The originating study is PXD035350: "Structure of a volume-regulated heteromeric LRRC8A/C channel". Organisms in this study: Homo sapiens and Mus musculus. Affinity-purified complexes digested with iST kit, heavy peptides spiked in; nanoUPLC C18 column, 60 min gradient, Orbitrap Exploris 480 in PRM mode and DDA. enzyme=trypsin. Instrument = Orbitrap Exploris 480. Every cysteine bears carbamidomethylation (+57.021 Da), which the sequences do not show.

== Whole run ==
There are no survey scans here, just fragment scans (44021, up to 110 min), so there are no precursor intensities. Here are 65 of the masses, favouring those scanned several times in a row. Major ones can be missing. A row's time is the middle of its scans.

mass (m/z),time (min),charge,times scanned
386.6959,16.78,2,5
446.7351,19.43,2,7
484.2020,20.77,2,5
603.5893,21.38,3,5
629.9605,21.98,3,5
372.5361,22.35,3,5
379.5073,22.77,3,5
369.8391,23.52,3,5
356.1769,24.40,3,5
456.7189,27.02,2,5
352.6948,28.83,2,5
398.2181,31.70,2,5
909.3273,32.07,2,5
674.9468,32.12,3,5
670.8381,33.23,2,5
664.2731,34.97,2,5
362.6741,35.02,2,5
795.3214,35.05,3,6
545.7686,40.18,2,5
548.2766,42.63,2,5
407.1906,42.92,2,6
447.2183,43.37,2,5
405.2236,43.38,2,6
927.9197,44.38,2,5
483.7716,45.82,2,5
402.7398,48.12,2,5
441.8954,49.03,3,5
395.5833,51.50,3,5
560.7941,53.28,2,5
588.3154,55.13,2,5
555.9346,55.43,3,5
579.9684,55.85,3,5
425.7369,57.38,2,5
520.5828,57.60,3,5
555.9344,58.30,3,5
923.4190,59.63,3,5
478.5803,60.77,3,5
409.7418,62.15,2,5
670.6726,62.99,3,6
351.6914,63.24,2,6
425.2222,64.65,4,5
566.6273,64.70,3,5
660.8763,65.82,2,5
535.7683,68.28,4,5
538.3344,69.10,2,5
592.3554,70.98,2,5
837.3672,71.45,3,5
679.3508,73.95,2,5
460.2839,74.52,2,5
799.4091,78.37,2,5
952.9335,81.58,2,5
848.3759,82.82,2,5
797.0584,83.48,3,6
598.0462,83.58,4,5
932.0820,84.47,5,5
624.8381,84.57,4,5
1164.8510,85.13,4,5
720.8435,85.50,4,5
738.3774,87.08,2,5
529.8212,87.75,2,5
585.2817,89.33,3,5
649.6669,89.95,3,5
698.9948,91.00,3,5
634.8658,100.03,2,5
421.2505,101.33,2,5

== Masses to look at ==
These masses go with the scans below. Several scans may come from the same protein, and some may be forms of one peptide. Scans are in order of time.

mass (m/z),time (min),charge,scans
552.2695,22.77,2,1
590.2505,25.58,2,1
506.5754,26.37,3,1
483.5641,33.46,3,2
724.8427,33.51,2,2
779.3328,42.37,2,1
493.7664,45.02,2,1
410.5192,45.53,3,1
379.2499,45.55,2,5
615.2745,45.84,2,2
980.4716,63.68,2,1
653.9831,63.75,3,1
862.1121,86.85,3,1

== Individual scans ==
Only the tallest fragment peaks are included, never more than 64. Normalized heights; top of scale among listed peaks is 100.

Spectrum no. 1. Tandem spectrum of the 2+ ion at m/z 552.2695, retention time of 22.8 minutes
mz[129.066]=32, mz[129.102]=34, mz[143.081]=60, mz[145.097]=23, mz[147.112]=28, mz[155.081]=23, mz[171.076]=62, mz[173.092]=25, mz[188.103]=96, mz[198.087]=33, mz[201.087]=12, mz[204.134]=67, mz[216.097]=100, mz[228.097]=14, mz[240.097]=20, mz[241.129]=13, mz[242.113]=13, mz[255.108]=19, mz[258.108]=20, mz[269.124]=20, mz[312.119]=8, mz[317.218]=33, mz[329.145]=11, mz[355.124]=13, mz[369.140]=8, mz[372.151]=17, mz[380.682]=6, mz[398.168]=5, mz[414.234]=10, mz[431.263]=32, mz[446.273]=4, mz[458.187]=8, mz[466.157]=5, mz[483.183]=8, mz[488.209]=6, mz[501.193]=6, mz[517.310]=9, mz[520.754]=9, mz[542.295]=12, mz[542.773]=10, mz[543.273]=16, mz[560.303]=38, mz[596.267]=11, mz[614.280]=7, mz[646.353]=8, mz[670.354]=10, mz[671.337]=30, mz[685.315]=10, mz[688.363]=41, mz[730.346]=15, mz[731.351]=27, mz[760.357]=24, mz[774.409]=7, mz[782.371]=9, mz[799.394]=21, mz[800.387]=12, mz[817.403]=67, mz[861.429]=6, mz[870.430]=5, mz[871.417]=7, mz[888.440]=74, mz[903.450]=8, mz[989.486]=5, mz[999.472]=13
Ions assigned: y1 +K (147.112), y2 +G (204.134), y3 +L (317.218), y4 +N (431.263), y5 +E (560.303), y6 +Q (688.363), y7 +E (817.403), y8 +A (888.440), y9 +T (989.486), b2 +NT (216.097), y1-H2O (129.102), y4-NH3 (414.234), y5-H2O (542.295), y6-H2O (670.354), y6-NH3 (671.337), y7-H2O (799.394), y8-H2O (870.430), y8-NH3 (871.417), b2-H2O (198.087), b3-H2O (269.124), b4-H2O (398.168), a2 (188.103), int TA-CO (145.097), int TA-H2O (155.081), int TA (173.092), int AE (201.087), int EQ-H2O (240.097), int EQ (258.108), int AEQ (329.145), int QEN (372.151), int AEQE (458.187), int EQEN (501.193)
Ranking:
- NTAEQENLGK [secure, 99%]

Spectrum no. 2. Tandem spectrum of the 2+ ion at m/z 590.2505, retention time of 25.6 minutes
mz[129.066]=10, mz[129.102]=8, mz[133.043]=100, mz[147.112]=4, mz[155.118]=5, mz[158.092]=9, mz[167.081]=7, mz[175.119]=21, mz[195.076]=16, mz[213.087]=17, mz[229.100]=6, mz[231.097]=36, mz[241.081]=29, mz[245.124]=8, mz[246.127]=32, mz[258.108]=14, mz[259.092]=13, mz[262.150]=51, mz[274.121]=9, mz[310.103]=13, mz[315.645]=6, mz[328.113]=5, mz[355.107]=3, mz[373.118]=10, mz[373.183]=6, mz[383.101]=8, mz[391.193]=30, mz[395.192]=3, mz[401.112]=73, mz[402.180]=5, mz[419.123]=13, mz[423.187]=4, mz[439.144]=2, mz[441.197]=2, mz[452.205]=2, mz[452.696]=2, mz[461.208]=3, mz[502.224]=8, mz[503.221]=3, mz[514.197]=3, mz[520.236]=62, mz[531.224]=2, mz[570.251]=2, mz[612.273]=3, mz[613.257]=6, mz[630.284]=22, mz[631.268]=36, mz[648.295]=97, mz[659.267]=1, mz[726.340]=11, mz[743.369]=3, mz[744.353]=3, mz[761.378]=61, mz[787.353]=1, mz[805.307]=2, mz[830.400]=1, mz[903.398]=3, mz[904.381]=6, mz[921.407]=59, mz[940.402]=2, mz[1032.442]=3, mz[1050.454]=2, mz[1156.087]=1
Ions assigned: y1 +R (175.119), y2 +S (262.150), y3 +E (391.193), y4 +E (520.236), y5 +Q (648.295), y6 +L (761.378), y7 +C (921.407), y7(2+) (461.208), y8 +E (1050.454), b2 +EE (259.092), b3 +C (419.123), y1-NH3 (158.092), y2-NH3 (245.124), y3-H2O (373.183), y4-H2O (502.224), y5-H2O (630.284), y5-NH3 (631.268), y5-H2O(2+) (315.645), y6-H2O (743.369), y6-NH3 (744.353), y7-H2O (903.398), y7-NH3 (904.381), y7-H2O(2+) (452.205), y7-NH3(2+) (452.696), y8-H2O (1032.442), b2-H2O (241.081), b3-H2O (401.112), b4-H2O (514.197), a2 (231.097), int CL-CO (246.127), int QE (258.108), int CL (274.121), int CLQ (402.180), int ECLQ (531.224), Imm-C(cam) (133.043)
Ranking:
- EECLQEESR [secure, 99%]

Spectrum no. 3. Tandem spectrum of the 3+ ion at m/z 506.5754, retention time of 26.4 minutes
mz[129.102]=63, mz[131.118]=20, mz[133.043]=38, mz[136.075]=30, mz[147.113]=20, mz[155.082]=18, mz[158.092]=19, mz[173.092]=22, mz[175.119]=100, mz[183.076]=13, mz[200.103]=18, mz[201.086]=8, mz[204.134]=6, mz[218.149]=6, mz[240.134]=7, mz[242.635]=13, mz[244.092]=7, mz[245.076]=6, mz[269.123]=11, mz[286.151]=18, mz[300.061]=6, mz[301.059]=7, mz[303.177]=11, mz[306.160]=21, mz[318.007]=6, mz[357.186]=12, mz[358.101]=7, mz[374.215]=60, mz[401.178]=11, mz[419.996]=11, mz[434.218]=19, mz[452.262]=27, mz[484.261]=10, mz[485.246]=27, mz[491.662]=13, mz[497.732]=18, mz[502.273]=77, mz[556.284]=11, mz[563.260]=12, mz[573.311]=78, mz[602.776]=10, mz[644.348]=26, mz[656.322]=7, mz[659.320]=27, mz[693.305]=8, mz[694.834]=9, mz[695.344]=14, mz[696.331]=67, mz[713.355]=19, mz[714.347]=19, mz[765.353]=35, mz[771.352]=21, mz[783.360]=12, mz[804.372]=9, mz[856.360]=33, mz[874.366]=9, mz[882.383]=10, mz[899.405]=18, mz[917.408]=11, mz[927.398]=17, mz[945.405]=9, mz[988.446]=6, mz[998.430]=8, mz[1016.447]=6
Ions assigned: y1 +R (175.119), y2 +Q (303.177), y3 +A (374.215), y4 +Q (502.273), y5 +A (573.311), y6 +A (644.348), y7 +C (804.372), y10(2+) +RED (602.776), y11(2+) +L (659.320), y12(2+) +A (694.834), b2 +EA (201.086), b6 (714.347), b7 +C (874.366), b8 +A (945.405), b9 +A (1016.447), y1-NH3 (158.092), y2-NH3 (286.151), y3-NH3 (357.186), y4-H2O (484.261), y4-NH3 (485.246), y5-NH3 (556.284), b2-H2O (183.076), b4-H2O (452.262), b6-H2O (696.331), b7-H2O (856.360), b8-H2O (927.398), b9-H2O (998.430), a2 (173.092), a8 (917.408), a9 (988.446), int AQ (200.103), int ED (245.076), int RED (401.178), Imm-C(cam) (133.043)
Ranking:
- EALREDCAAQAQR [secure, 99%]

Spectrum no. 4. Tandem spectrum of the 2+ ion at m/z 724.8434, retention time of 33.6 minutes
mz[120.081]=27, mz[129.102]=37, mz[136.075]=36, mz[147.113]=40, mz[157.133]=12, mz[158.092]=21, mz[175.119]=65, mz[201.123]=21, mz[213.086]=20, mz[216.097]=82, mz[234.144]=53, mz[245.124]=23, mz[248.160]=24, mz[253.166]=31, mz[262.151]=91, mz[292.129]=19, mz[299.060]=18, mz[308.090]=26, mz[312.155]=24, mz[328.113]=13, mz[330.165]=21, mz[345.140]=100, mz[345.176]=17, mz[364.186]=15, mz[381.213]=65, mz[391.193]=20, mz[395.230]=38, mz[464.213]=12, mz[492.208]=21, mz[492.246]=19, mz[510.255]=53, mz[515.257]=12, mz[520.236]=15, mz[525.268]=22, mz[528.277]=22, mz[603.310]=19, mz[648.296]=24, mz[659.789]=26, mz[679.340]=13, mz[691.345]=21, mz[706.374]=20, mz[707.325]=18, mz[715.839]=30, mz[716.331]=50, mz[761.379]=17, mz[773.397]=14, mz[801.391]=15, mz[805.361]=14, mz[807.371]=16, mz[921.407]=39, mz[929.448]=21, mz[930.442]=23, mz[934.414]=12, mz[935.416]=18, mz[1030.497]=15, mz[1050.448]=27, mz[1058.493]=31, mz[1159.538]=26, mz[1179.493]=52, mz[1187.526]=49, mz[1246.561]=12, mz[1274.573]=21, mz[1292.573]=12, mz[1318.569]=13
Relative to scan 2, the neutral mass is about 269.19 Da heavier. Recurring here: that scan's y1, y2, y3, y4, y5, y6, y7 and y8. Shifted by that mass: that scan's b2 to 528.277 (b4 here).
Ions assigned: y1 +R (175.119), y2 +S (262.151), y3 +E (391.193), y4 +E (520.236), y5 +Q (648.296), y6 +L (761.379), y7 +C (921.407), y8 +E (1050.448), y9 +E (1179.493), b4 (528.277), b6 +CL (801.391), b7 +Q (929.448), b8 +E (1058.493), b9 +E (1187.526), b10 +S (1274.573), y1-NH3 (158.092), y2-NH3 (245.124), y10-NH3 (1318.569), y10-NH3(2+) (659.789), b2-NH3 (253.166), a6 (773.397), a8 (1030.497), a9 (1159.538), prec-H2O(2+) (715.839), prec-NH3(2+) (716.331)
Ranking:
- LREECLQEESR [secure, 99%]

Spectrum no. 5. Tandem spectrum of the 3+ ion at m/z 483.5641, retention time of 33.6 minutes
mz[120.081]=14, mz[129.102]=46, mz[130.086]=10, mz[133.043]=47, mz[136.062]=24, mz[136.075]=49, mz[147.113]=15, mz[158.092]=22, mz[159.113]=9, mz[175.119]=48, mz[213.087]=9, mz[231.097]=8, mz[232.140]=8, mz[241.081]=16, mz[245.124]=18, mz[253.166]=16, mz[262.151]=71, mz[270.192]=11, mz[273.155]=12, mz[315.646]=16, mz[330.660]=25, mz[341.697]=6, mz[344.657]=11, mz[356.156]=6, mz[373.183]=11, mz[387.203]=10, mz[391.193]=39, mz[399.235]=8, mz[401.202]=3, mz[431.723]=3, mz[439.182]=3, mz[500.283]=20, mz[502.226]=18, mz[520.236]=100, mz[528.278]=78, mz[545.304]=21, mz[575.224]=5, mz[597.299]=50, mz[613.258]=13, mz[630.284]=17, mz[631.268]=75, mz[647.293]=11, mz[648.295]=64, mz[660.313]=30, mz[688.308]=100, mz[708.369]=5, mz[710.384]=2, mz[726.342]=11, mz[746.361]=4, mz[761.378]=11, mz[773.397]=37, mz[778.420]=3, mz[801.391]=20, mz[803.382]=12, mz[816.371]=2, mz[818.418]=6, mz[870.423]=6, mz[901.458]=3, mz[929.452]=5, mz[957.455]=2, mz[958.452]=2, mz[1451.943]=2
The same neutral mass as scan 4, at another charge and at about the same time. The peaks in common include that scan's b6, b7, y1, y2, y3, y4, y5 and y6.
Ions assigned: y1 +R (175.119), y2 +S (262.151), y3 +E (391.193), y4 +E (520.236), y5 +Q (648.295), y6 +L (761.378), b2 +LR (270.192), b3 +E (399.235), b4 +E (528.278), b5 +C (688.308), b5(2+) (344.657), b6 +L (801.391), b6(2+) (401.202), b7 +Q (929.452), y1-NH3 (158.092), y2-NH3 (245.124), y3-H2O (373.183), y4-H2O (502.226), y5-H2O (630.284), y5-NH3 (631.268), y5-H2O(2+) (315.646), b2-NH3 (253.166), a4 (500.283), a5 (660.313), a6 (773.397), a7 (901.458), int REEC (575.224), Imm-C(cam) (133.043)
Ranking:
- LREECLQEESR [secure, 99%]

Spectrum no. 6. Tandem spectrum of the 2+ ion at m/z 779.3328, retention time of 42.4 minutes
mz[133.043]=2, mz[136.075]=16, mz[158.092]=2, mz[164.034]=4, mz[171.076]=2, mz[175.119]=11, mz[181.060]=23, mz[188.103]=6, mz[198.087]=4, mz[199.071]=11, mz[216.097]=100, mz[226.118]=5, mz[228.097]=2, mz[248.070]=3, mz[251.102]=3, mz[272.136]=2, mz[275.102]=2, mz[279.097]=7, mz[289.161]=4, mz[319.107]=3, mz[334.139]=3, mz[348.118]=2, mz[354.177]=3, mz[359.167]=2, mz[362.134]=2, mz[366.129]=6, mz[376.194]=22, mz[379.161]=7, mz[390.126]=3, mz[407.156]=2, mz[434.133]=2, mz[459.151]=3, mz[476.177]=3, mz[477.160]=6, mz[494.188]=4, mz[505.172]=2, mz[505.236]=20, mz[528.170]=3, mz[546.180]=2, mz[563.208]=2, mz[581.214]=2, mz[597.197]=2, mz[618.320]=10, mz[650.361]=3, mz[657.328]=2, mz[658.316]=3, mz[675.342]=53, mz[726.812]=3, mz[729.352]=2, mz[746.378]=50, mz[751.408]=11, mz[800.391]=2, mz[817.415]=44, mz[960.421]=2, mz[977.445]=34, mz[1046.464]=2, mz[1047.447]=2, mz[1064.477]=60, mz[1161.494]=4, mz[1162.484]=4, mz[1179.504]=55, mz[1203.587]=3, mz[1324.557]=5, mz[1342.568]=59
Ions assigned: y1 +R (175.119), y2 +N (289.161), y3 +S (376.194), y4 +E (505.236), y5 +L (618.320), y6 +G (675.342), y7 +A (746.378), y8 +A (817.415), y9 +C (977.445), y10 +S (1064.477), y11 +D (1179.504), y12 +Y (1342.568), b2 +SQ (216.097), b3 +Y (379.161), b4 +D (494.188), b5 +S (581.214), y1-NH3 (158.092), y2-NH3 (272.136), y3-NH3 (359.167), y6-H2O (657.328), y6-NH3 (658.316), y7-NH3 (729.352), y8-NH3 (800.391), y9-NH3 (960.421), y10-H2O (1046.464), y10-NH3 (1047.447), y11-H2O (1161.494), y11-NH3 (1162.484), y12-H2O (1324.557), y13-H2O(2+) (726.812), b2-H2O (198.087), b2-NH3 (199.071), b3-NH3 (362.134), b4-H2O (476.177), b4-NH3 (477.160), b5-H2O (563.208), a2 (188.103), int SC (248.070), int YD-CO (251.102), int YD (279.097), int SCA (319.107), int YDS-H2O (348.118), int YDS (366.129), int QYD (407.156), int DSCA (434.133), Imm-C(cam) (133.043), Imm-Y (136.075)
Ranking:
- SQYDSCAAGLESNR [secure, 99%]

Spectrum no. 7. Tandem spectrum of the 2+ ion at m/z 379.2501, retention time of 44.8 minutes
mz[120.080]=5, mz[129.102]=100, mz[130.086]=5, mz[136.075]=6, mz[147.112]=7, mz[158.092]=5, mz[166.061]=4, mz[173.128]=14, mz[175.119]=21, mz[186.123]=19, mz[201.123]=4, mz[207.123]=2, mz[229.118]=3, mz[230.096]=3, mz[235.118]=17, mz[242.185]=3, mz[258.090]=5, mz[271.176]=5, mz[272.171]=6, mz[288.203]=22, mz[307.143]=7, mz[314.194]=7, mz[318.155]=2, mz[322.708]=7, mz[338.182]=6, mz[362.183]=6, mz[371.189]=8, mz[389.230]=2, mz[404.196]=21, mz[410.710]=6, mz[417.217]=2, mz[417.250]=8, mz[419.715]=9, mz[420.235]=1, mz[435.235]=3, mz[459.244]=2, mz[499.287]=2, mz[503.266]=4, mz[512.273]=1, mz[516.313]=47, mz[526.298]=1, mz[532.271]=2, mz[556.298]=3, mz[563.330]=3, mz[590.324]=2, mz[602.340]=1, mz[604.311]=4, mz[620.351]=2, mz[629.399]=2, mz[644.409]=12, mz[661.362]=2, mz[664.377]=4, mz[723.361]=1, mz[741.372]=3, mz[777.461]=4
Ions assigned: no assignments
Ranking: unassigned

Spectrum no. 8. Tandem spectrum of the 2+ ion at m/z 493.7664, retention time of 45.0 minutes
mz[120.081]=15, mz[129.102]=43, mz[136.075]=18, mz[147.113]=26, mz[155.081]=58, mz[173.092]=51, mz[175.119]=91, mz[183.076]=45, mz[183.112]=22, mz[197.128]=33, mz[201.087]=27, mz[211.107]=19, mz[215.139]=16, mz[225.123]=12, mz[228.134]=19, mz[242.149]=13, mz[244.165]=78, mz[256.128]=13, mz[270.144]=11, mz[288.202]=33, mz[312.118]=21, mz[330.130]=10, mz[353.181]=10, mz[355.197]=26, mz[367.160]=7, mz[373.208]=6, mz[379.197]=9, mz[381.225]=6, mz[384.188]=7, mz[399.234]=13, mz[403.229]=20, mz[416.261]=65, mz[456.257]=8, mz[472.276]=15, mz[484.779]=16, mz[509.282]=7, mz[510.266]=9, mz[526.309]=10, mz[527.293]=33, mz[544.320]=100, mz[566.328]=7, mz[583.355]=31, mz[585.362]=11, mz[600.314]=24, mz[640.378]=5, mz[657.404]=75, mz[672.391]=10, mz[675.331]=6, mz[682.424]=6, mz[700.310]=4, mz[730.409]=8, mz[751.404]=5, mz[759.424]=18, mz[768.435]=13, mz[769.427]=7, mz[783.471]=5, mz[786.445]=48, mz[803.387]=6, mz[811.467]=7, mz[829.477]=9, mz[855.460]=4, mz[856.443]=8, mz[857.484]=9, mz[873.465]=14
Ions assigned: y1 +R (175.119), y2 +L (288.202), y3 +Q (416.261), y4 +Q (544.320), y5 +L (657.404), y6 +E (786.445), y7 +A (857.484), b2 +EA (201.087), b3 +E (330.130), y3-NH3 (399.234), y4-H2O (526.309), y4-NH3 (527.293), y5-NH3 (640.378), y6-H2O (768.435), b2-H2O (183.076), b3-H2O (312.118), a2 (173.092), int LQ (242.149)
Ranking:
- EAELQQLR [uncertain, 50%]
- EAEIQQLR [uncertain, 50%]
The I/L forms fit the peaks equally well.

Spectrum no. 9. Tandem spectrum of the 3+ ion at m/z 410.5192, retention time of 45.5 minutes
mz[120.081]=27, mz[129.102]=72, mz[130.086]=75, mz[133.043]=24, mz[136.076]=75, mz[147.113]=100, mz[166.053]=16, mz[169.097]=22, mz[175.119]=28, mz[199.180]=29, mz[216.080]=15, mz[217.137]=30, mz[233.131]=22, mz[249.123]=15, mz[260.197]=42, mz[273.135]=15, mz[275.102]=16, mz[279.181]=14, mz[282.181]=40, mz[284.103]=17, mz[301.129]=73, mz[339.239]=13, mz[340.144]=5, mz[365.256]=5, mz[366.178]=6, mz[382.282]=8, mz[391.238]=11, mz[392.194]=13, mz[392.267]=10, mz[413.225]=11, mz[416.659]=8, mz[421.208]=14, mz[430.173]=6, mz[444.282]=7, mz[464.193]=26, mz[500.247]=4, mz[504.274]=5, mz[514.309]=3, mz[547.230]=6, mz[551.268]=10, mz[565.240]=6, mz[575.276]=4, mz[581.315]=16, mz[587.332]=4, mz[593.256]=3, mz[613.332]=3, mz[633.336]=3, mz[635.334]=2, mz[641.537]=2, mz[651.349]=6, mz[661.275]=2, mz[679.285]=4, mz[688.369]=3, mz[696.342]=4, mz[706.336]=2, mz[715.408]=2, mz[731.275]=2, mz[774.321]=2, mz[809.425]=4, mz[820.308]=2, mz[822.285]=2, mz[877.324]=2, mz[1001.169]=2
Ions assigned: y1 +K (147.113), y2 +I (260.197), y3 +M (391.238), y4 +C (551.268), b2 +YH (301.129), b3 +Y (464.193), b4 +T (565.240), b5 +N (679.285), b5(2+) (340.144), y1-H2O (129.102), y1-NH3 (130.086), b4-H2O (547.230), b5-H2O (661.275), b6-NH3 (822.285), a2 (273.135), Imm-C(cam) (133.043), Imm-Y (136.076)
Ranking:
- YHYTNCMIK [secure, 99%]

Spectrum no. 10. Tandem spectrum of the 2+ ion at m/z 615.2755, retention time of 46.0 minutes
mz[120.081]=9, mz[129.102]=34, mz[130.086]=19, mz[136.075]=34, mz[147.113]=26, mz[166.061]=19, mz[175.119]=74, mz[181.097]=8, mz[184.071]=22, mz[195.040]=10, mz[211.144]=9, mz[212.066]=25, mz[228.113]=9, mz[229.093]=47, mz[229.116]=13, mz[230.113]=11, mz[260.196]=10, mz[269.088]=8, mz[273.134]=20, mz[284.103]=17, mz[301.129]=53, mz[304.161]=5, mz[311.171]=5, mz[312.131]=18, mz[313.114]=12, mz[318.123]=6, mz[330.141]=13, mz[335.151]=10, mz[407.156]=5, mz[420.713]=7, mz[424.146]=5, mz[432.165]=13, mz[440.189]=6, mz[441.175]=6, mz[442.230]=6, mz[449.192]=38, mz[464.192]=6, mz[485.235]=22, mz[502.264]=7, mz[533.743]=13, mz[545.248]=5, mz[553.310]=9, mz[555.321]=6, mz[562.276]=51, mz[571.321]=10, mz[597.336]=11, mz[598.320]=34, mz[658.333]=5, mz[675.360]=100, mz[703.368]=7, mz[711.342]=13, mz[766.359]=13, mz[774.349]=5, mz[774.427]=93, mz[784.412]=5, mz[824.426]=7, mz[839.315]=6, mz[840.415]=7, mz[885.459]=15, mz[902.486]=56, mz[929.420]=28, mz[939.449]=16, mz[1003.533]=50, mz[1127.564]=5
The same neutral mass as scan 9, at another charge. Shared peaks include that scan's b2, b3, y1 and y2.
Ions assigned: y1 +K (147.113), y2 +I (260.196), y6 (766.359), y7 +Y (929.420), y8(2+) +H (533.743), b2 +YH (301.129), b3 +Y (464.192), b6 +TNC (839.315), y1-H2O (129.102), y1-NH3 (130.086), a2 (273.134), Imm-Y (136.075)
Ranking:
- YHYTNCMIK [secure, 99%]

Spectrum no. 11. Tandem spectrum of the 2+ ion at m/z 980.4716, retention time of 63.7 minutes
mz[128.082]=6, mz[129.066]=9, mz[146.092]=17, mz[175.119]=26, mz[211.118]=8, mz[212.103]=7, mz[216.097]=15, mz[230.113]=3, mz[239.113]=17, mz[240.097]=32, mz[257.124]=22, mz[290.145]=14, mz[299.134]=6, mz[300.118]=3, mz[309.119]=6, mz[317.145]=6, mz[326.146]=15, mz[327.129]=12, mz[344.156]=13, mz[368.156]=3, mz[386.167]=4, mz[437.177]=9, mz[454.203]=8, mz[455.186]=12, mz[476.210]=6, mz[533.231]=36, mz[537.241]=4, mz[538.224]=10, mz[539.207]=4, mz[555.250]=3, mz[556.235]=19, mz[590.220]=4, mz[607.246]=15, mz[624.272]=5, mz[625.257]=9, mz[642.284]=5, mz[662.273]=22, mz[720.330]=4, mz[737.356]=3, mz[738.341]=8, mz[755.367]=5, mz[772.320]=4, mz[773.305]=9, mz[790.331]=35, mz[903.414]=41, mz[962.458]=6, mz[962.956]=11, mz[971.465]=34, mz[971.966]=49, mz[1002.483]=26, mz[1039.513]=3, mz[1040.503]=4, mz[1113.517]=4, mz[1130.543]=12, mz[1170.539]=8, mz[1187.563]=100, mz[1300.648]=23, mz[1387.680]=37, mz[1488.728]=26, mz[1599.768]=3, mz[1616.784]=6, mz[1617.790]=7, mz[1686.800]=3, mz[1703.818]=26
Ions assigned: y1 +R (175.119), y2 +D (290.145), y4 +GE (476.210), y5 +G (533.231), y6 +E (662.273), y7 +Q (790.331), y8 +I (903.414), y9 +V (1002.483), y10 +Q (1130.543), y11 +G (1187.563), y12 +I (1300.648), y13 +S (1387.680), y14 +T (1488.728), y15 +Q (1616.784), y16 +S (1703.818), b2 +QQ (257.124), b3 +S (344.156), y7-H2O (772.320), y7-NH3 (773.305), y10-NH3 (1113.517), y11-NH3 (1170.539), y15-NH3 (1599.768), y16-NH3 (1686.800), b2-H2O (239.113), b2-NH3 (240.097), b3-H2O (326.146), b3-NH3 (327.129), b4-H2O (454.203), b4-NH3 (455.186), b5-H2O (555.250), b5-NH3 (556.235), b6-H2O (642.284), b7-H2O (755.367), b10-H2O (1039.513), b10-NH3 (1040.503), prec-H2O(2+) (971.465), prec-NH3(2+) (971.966), int QT-H2O (212.103), int QS (216.097), int QT (230.113), int SQT-H2O (299.134), int SQT (317.145), y15 iso1 (1617.790)
Ranking:
- QQSQTSIGQVIQEGGEDR [secure, 99%]

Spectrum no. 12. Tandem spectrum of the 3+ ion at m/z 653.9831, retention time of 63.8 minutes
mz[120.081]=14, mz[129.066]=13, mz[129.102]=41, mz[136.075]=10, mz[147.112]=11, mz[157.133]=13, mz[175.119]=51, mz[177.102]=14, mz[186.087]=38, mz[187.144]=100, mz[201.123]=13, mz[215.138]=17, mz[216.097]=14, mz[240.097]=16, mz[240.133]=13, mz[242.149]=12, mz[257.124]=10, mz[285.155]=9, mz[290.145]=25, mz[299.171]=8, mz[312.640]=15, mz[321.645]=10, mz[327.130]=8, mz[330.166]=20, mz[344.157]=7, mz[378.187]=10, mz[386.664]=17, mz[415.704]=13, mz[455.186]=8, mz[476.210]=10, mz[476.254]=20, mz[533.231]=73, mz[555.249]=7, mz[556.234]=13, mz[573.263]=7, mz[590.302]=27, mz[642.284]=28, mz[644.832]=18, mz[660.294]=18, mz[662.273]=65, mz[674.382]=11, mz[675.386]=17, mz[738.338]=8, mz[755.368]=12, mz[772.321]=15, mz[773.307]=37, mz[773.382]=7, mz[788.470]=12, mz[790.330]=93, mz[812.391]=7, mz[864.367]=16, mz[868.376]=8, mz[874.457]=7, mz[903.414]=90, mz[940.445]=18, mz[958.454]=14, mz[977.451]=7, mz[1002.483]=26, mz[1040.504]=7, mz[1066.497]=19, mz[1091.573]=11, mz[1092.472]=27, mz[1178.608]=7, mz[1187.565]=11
Same neutral mass as scan 11, at another charge and at about the same time. The peaks in common include that scan's y2, y4, y5, y6, y7, y8, y9 and y11.
Ions assigned: y1 +R (175.119), y2 +D (290.145), y4 +GE (476.210), y5 +G (533.231), y6 +E (662.273), y7 +Q (790.330), y8 +I (903.414), y9 +V (1002.483), y11 +GQ (1187.565), b2 +QQ (257.124), b3 +S (344.157), b5 +QT (573.263), b6 +S (660.294), b7 +I (773.382), b9 +GQ (958.454), y7-H2O (772.321), y7-NH3 (773.307), y7-H2O(2+) (386.664), b2-NH3 (240.097), b3-NH3 (327.130), b4-NH3 (455.186), b5-H2O (555.249), b5-NH3 (556.234), b6-H2O (642.284), b7-H2O (755.368), b8-H2O (812.391), b9-H2O (940.445), b10-NH3 (1040.504), int GQ (186.087), int SI (201.123), int QS (216.097), int IQ (242.149), int GQV (285.155), int IGQ (299.171)
Ranking:
- QQSQTSIGQVIQEGGEDR [secure, 99%]

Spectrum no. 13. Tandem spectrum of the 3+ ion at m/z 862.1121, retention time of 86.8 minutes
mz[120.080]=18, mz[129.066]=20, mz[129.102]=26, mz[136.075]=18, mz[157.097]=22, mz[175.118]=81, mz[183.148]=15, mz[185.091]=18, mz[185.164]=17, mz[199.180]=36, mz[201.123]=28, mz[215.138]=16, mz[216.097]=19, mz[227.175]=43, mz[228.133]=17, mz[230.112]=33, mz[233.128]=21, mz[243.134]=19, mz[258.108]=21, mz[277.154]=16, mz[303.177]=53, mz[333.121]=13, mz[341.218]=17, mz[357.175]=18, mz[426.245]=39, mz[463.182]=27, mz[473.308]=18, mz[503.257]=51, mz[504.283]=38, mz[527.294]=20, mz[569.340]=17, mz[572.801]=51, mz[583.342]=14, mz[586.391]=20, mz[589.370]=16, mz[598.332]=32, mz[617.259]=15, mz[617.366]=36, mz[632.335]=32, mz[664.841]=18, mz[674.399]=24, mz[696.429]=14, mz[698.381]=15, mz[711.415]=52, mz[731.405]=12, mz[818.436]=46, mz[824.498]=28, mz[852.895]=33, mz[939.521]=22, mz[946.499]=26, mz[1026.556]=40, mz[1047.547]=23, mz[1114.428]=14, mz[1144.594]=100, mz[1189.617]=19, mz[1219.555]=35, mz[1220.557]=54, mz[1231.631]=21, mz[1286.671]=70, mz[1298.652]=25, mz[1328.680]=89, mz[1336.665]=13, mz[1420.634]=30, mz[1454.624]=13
Ions assigned: y1 +R (175.118), y4 +PGP (426.245), y5 +T (527.294), y6 +A (598.332), y7 +I (711.415), y8 +I (824.498), y9 +D (939.521), y10 +S (1026.556), y11 +Y (1189.617), y12 +P (1286.671), b5 (569.340), b6 +E (698.381), b11 (1298.652), b2-H2O(2+) (120.080), int PYSD (463.182), Imm-Y (136.075)
Ranking:
- KQQAIELTQEEPYSDIIATPGPR [secure, 99%]

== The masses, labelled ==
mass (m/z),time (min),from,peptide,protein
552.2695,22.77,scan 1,NTAEQENLGK,IFT81
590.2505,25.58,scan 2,EECLQEESR,IFT81
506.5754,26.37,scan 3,EALREDCAAQAQR,LZTS2
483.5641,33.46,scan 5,LREECLQEESR,IFT81
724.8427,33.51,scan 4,LREECLQEESR,IFT81
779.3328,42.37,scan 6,SQYDSCAAGLESNR,IFT81
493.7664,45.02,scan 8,EAELQQLR (I or L uncertain),LZTS2 (or a close relative)
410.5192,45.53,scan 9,YHYTNCMIK,IFT81
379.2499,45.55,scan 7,not assigned,-
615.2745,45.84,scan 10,YHYTNCMIK,IFT81
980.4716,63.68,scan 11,QQSQTSIGQVIQEGGEDR,IFT81
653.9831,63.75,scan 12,QQSQTSIGQVIQEGGEDR,IFT81
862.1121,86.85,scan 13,KQQAIELTQEEPYSDIIATPGPR,RAD21

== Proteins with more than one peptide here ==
- Scans 1, 2, 4, 5, 6, 9, 10, 11 and 12: 6 peptides of Intraflagellar transport protein 81 homolog (IFT81, Q8WYA0). These scans cover residues 530-543, 553-572, 607-616 and 656-673 of its 676 residues.
- Scans 3 and 8: 2 peptides of Leucine zipper putative tumor suppressor 2 (LZTS2, Q9BRK4). These scans cover residues 337-344 and 370-382 of its 669 residues. 1 of the peptides could also come from a close relative.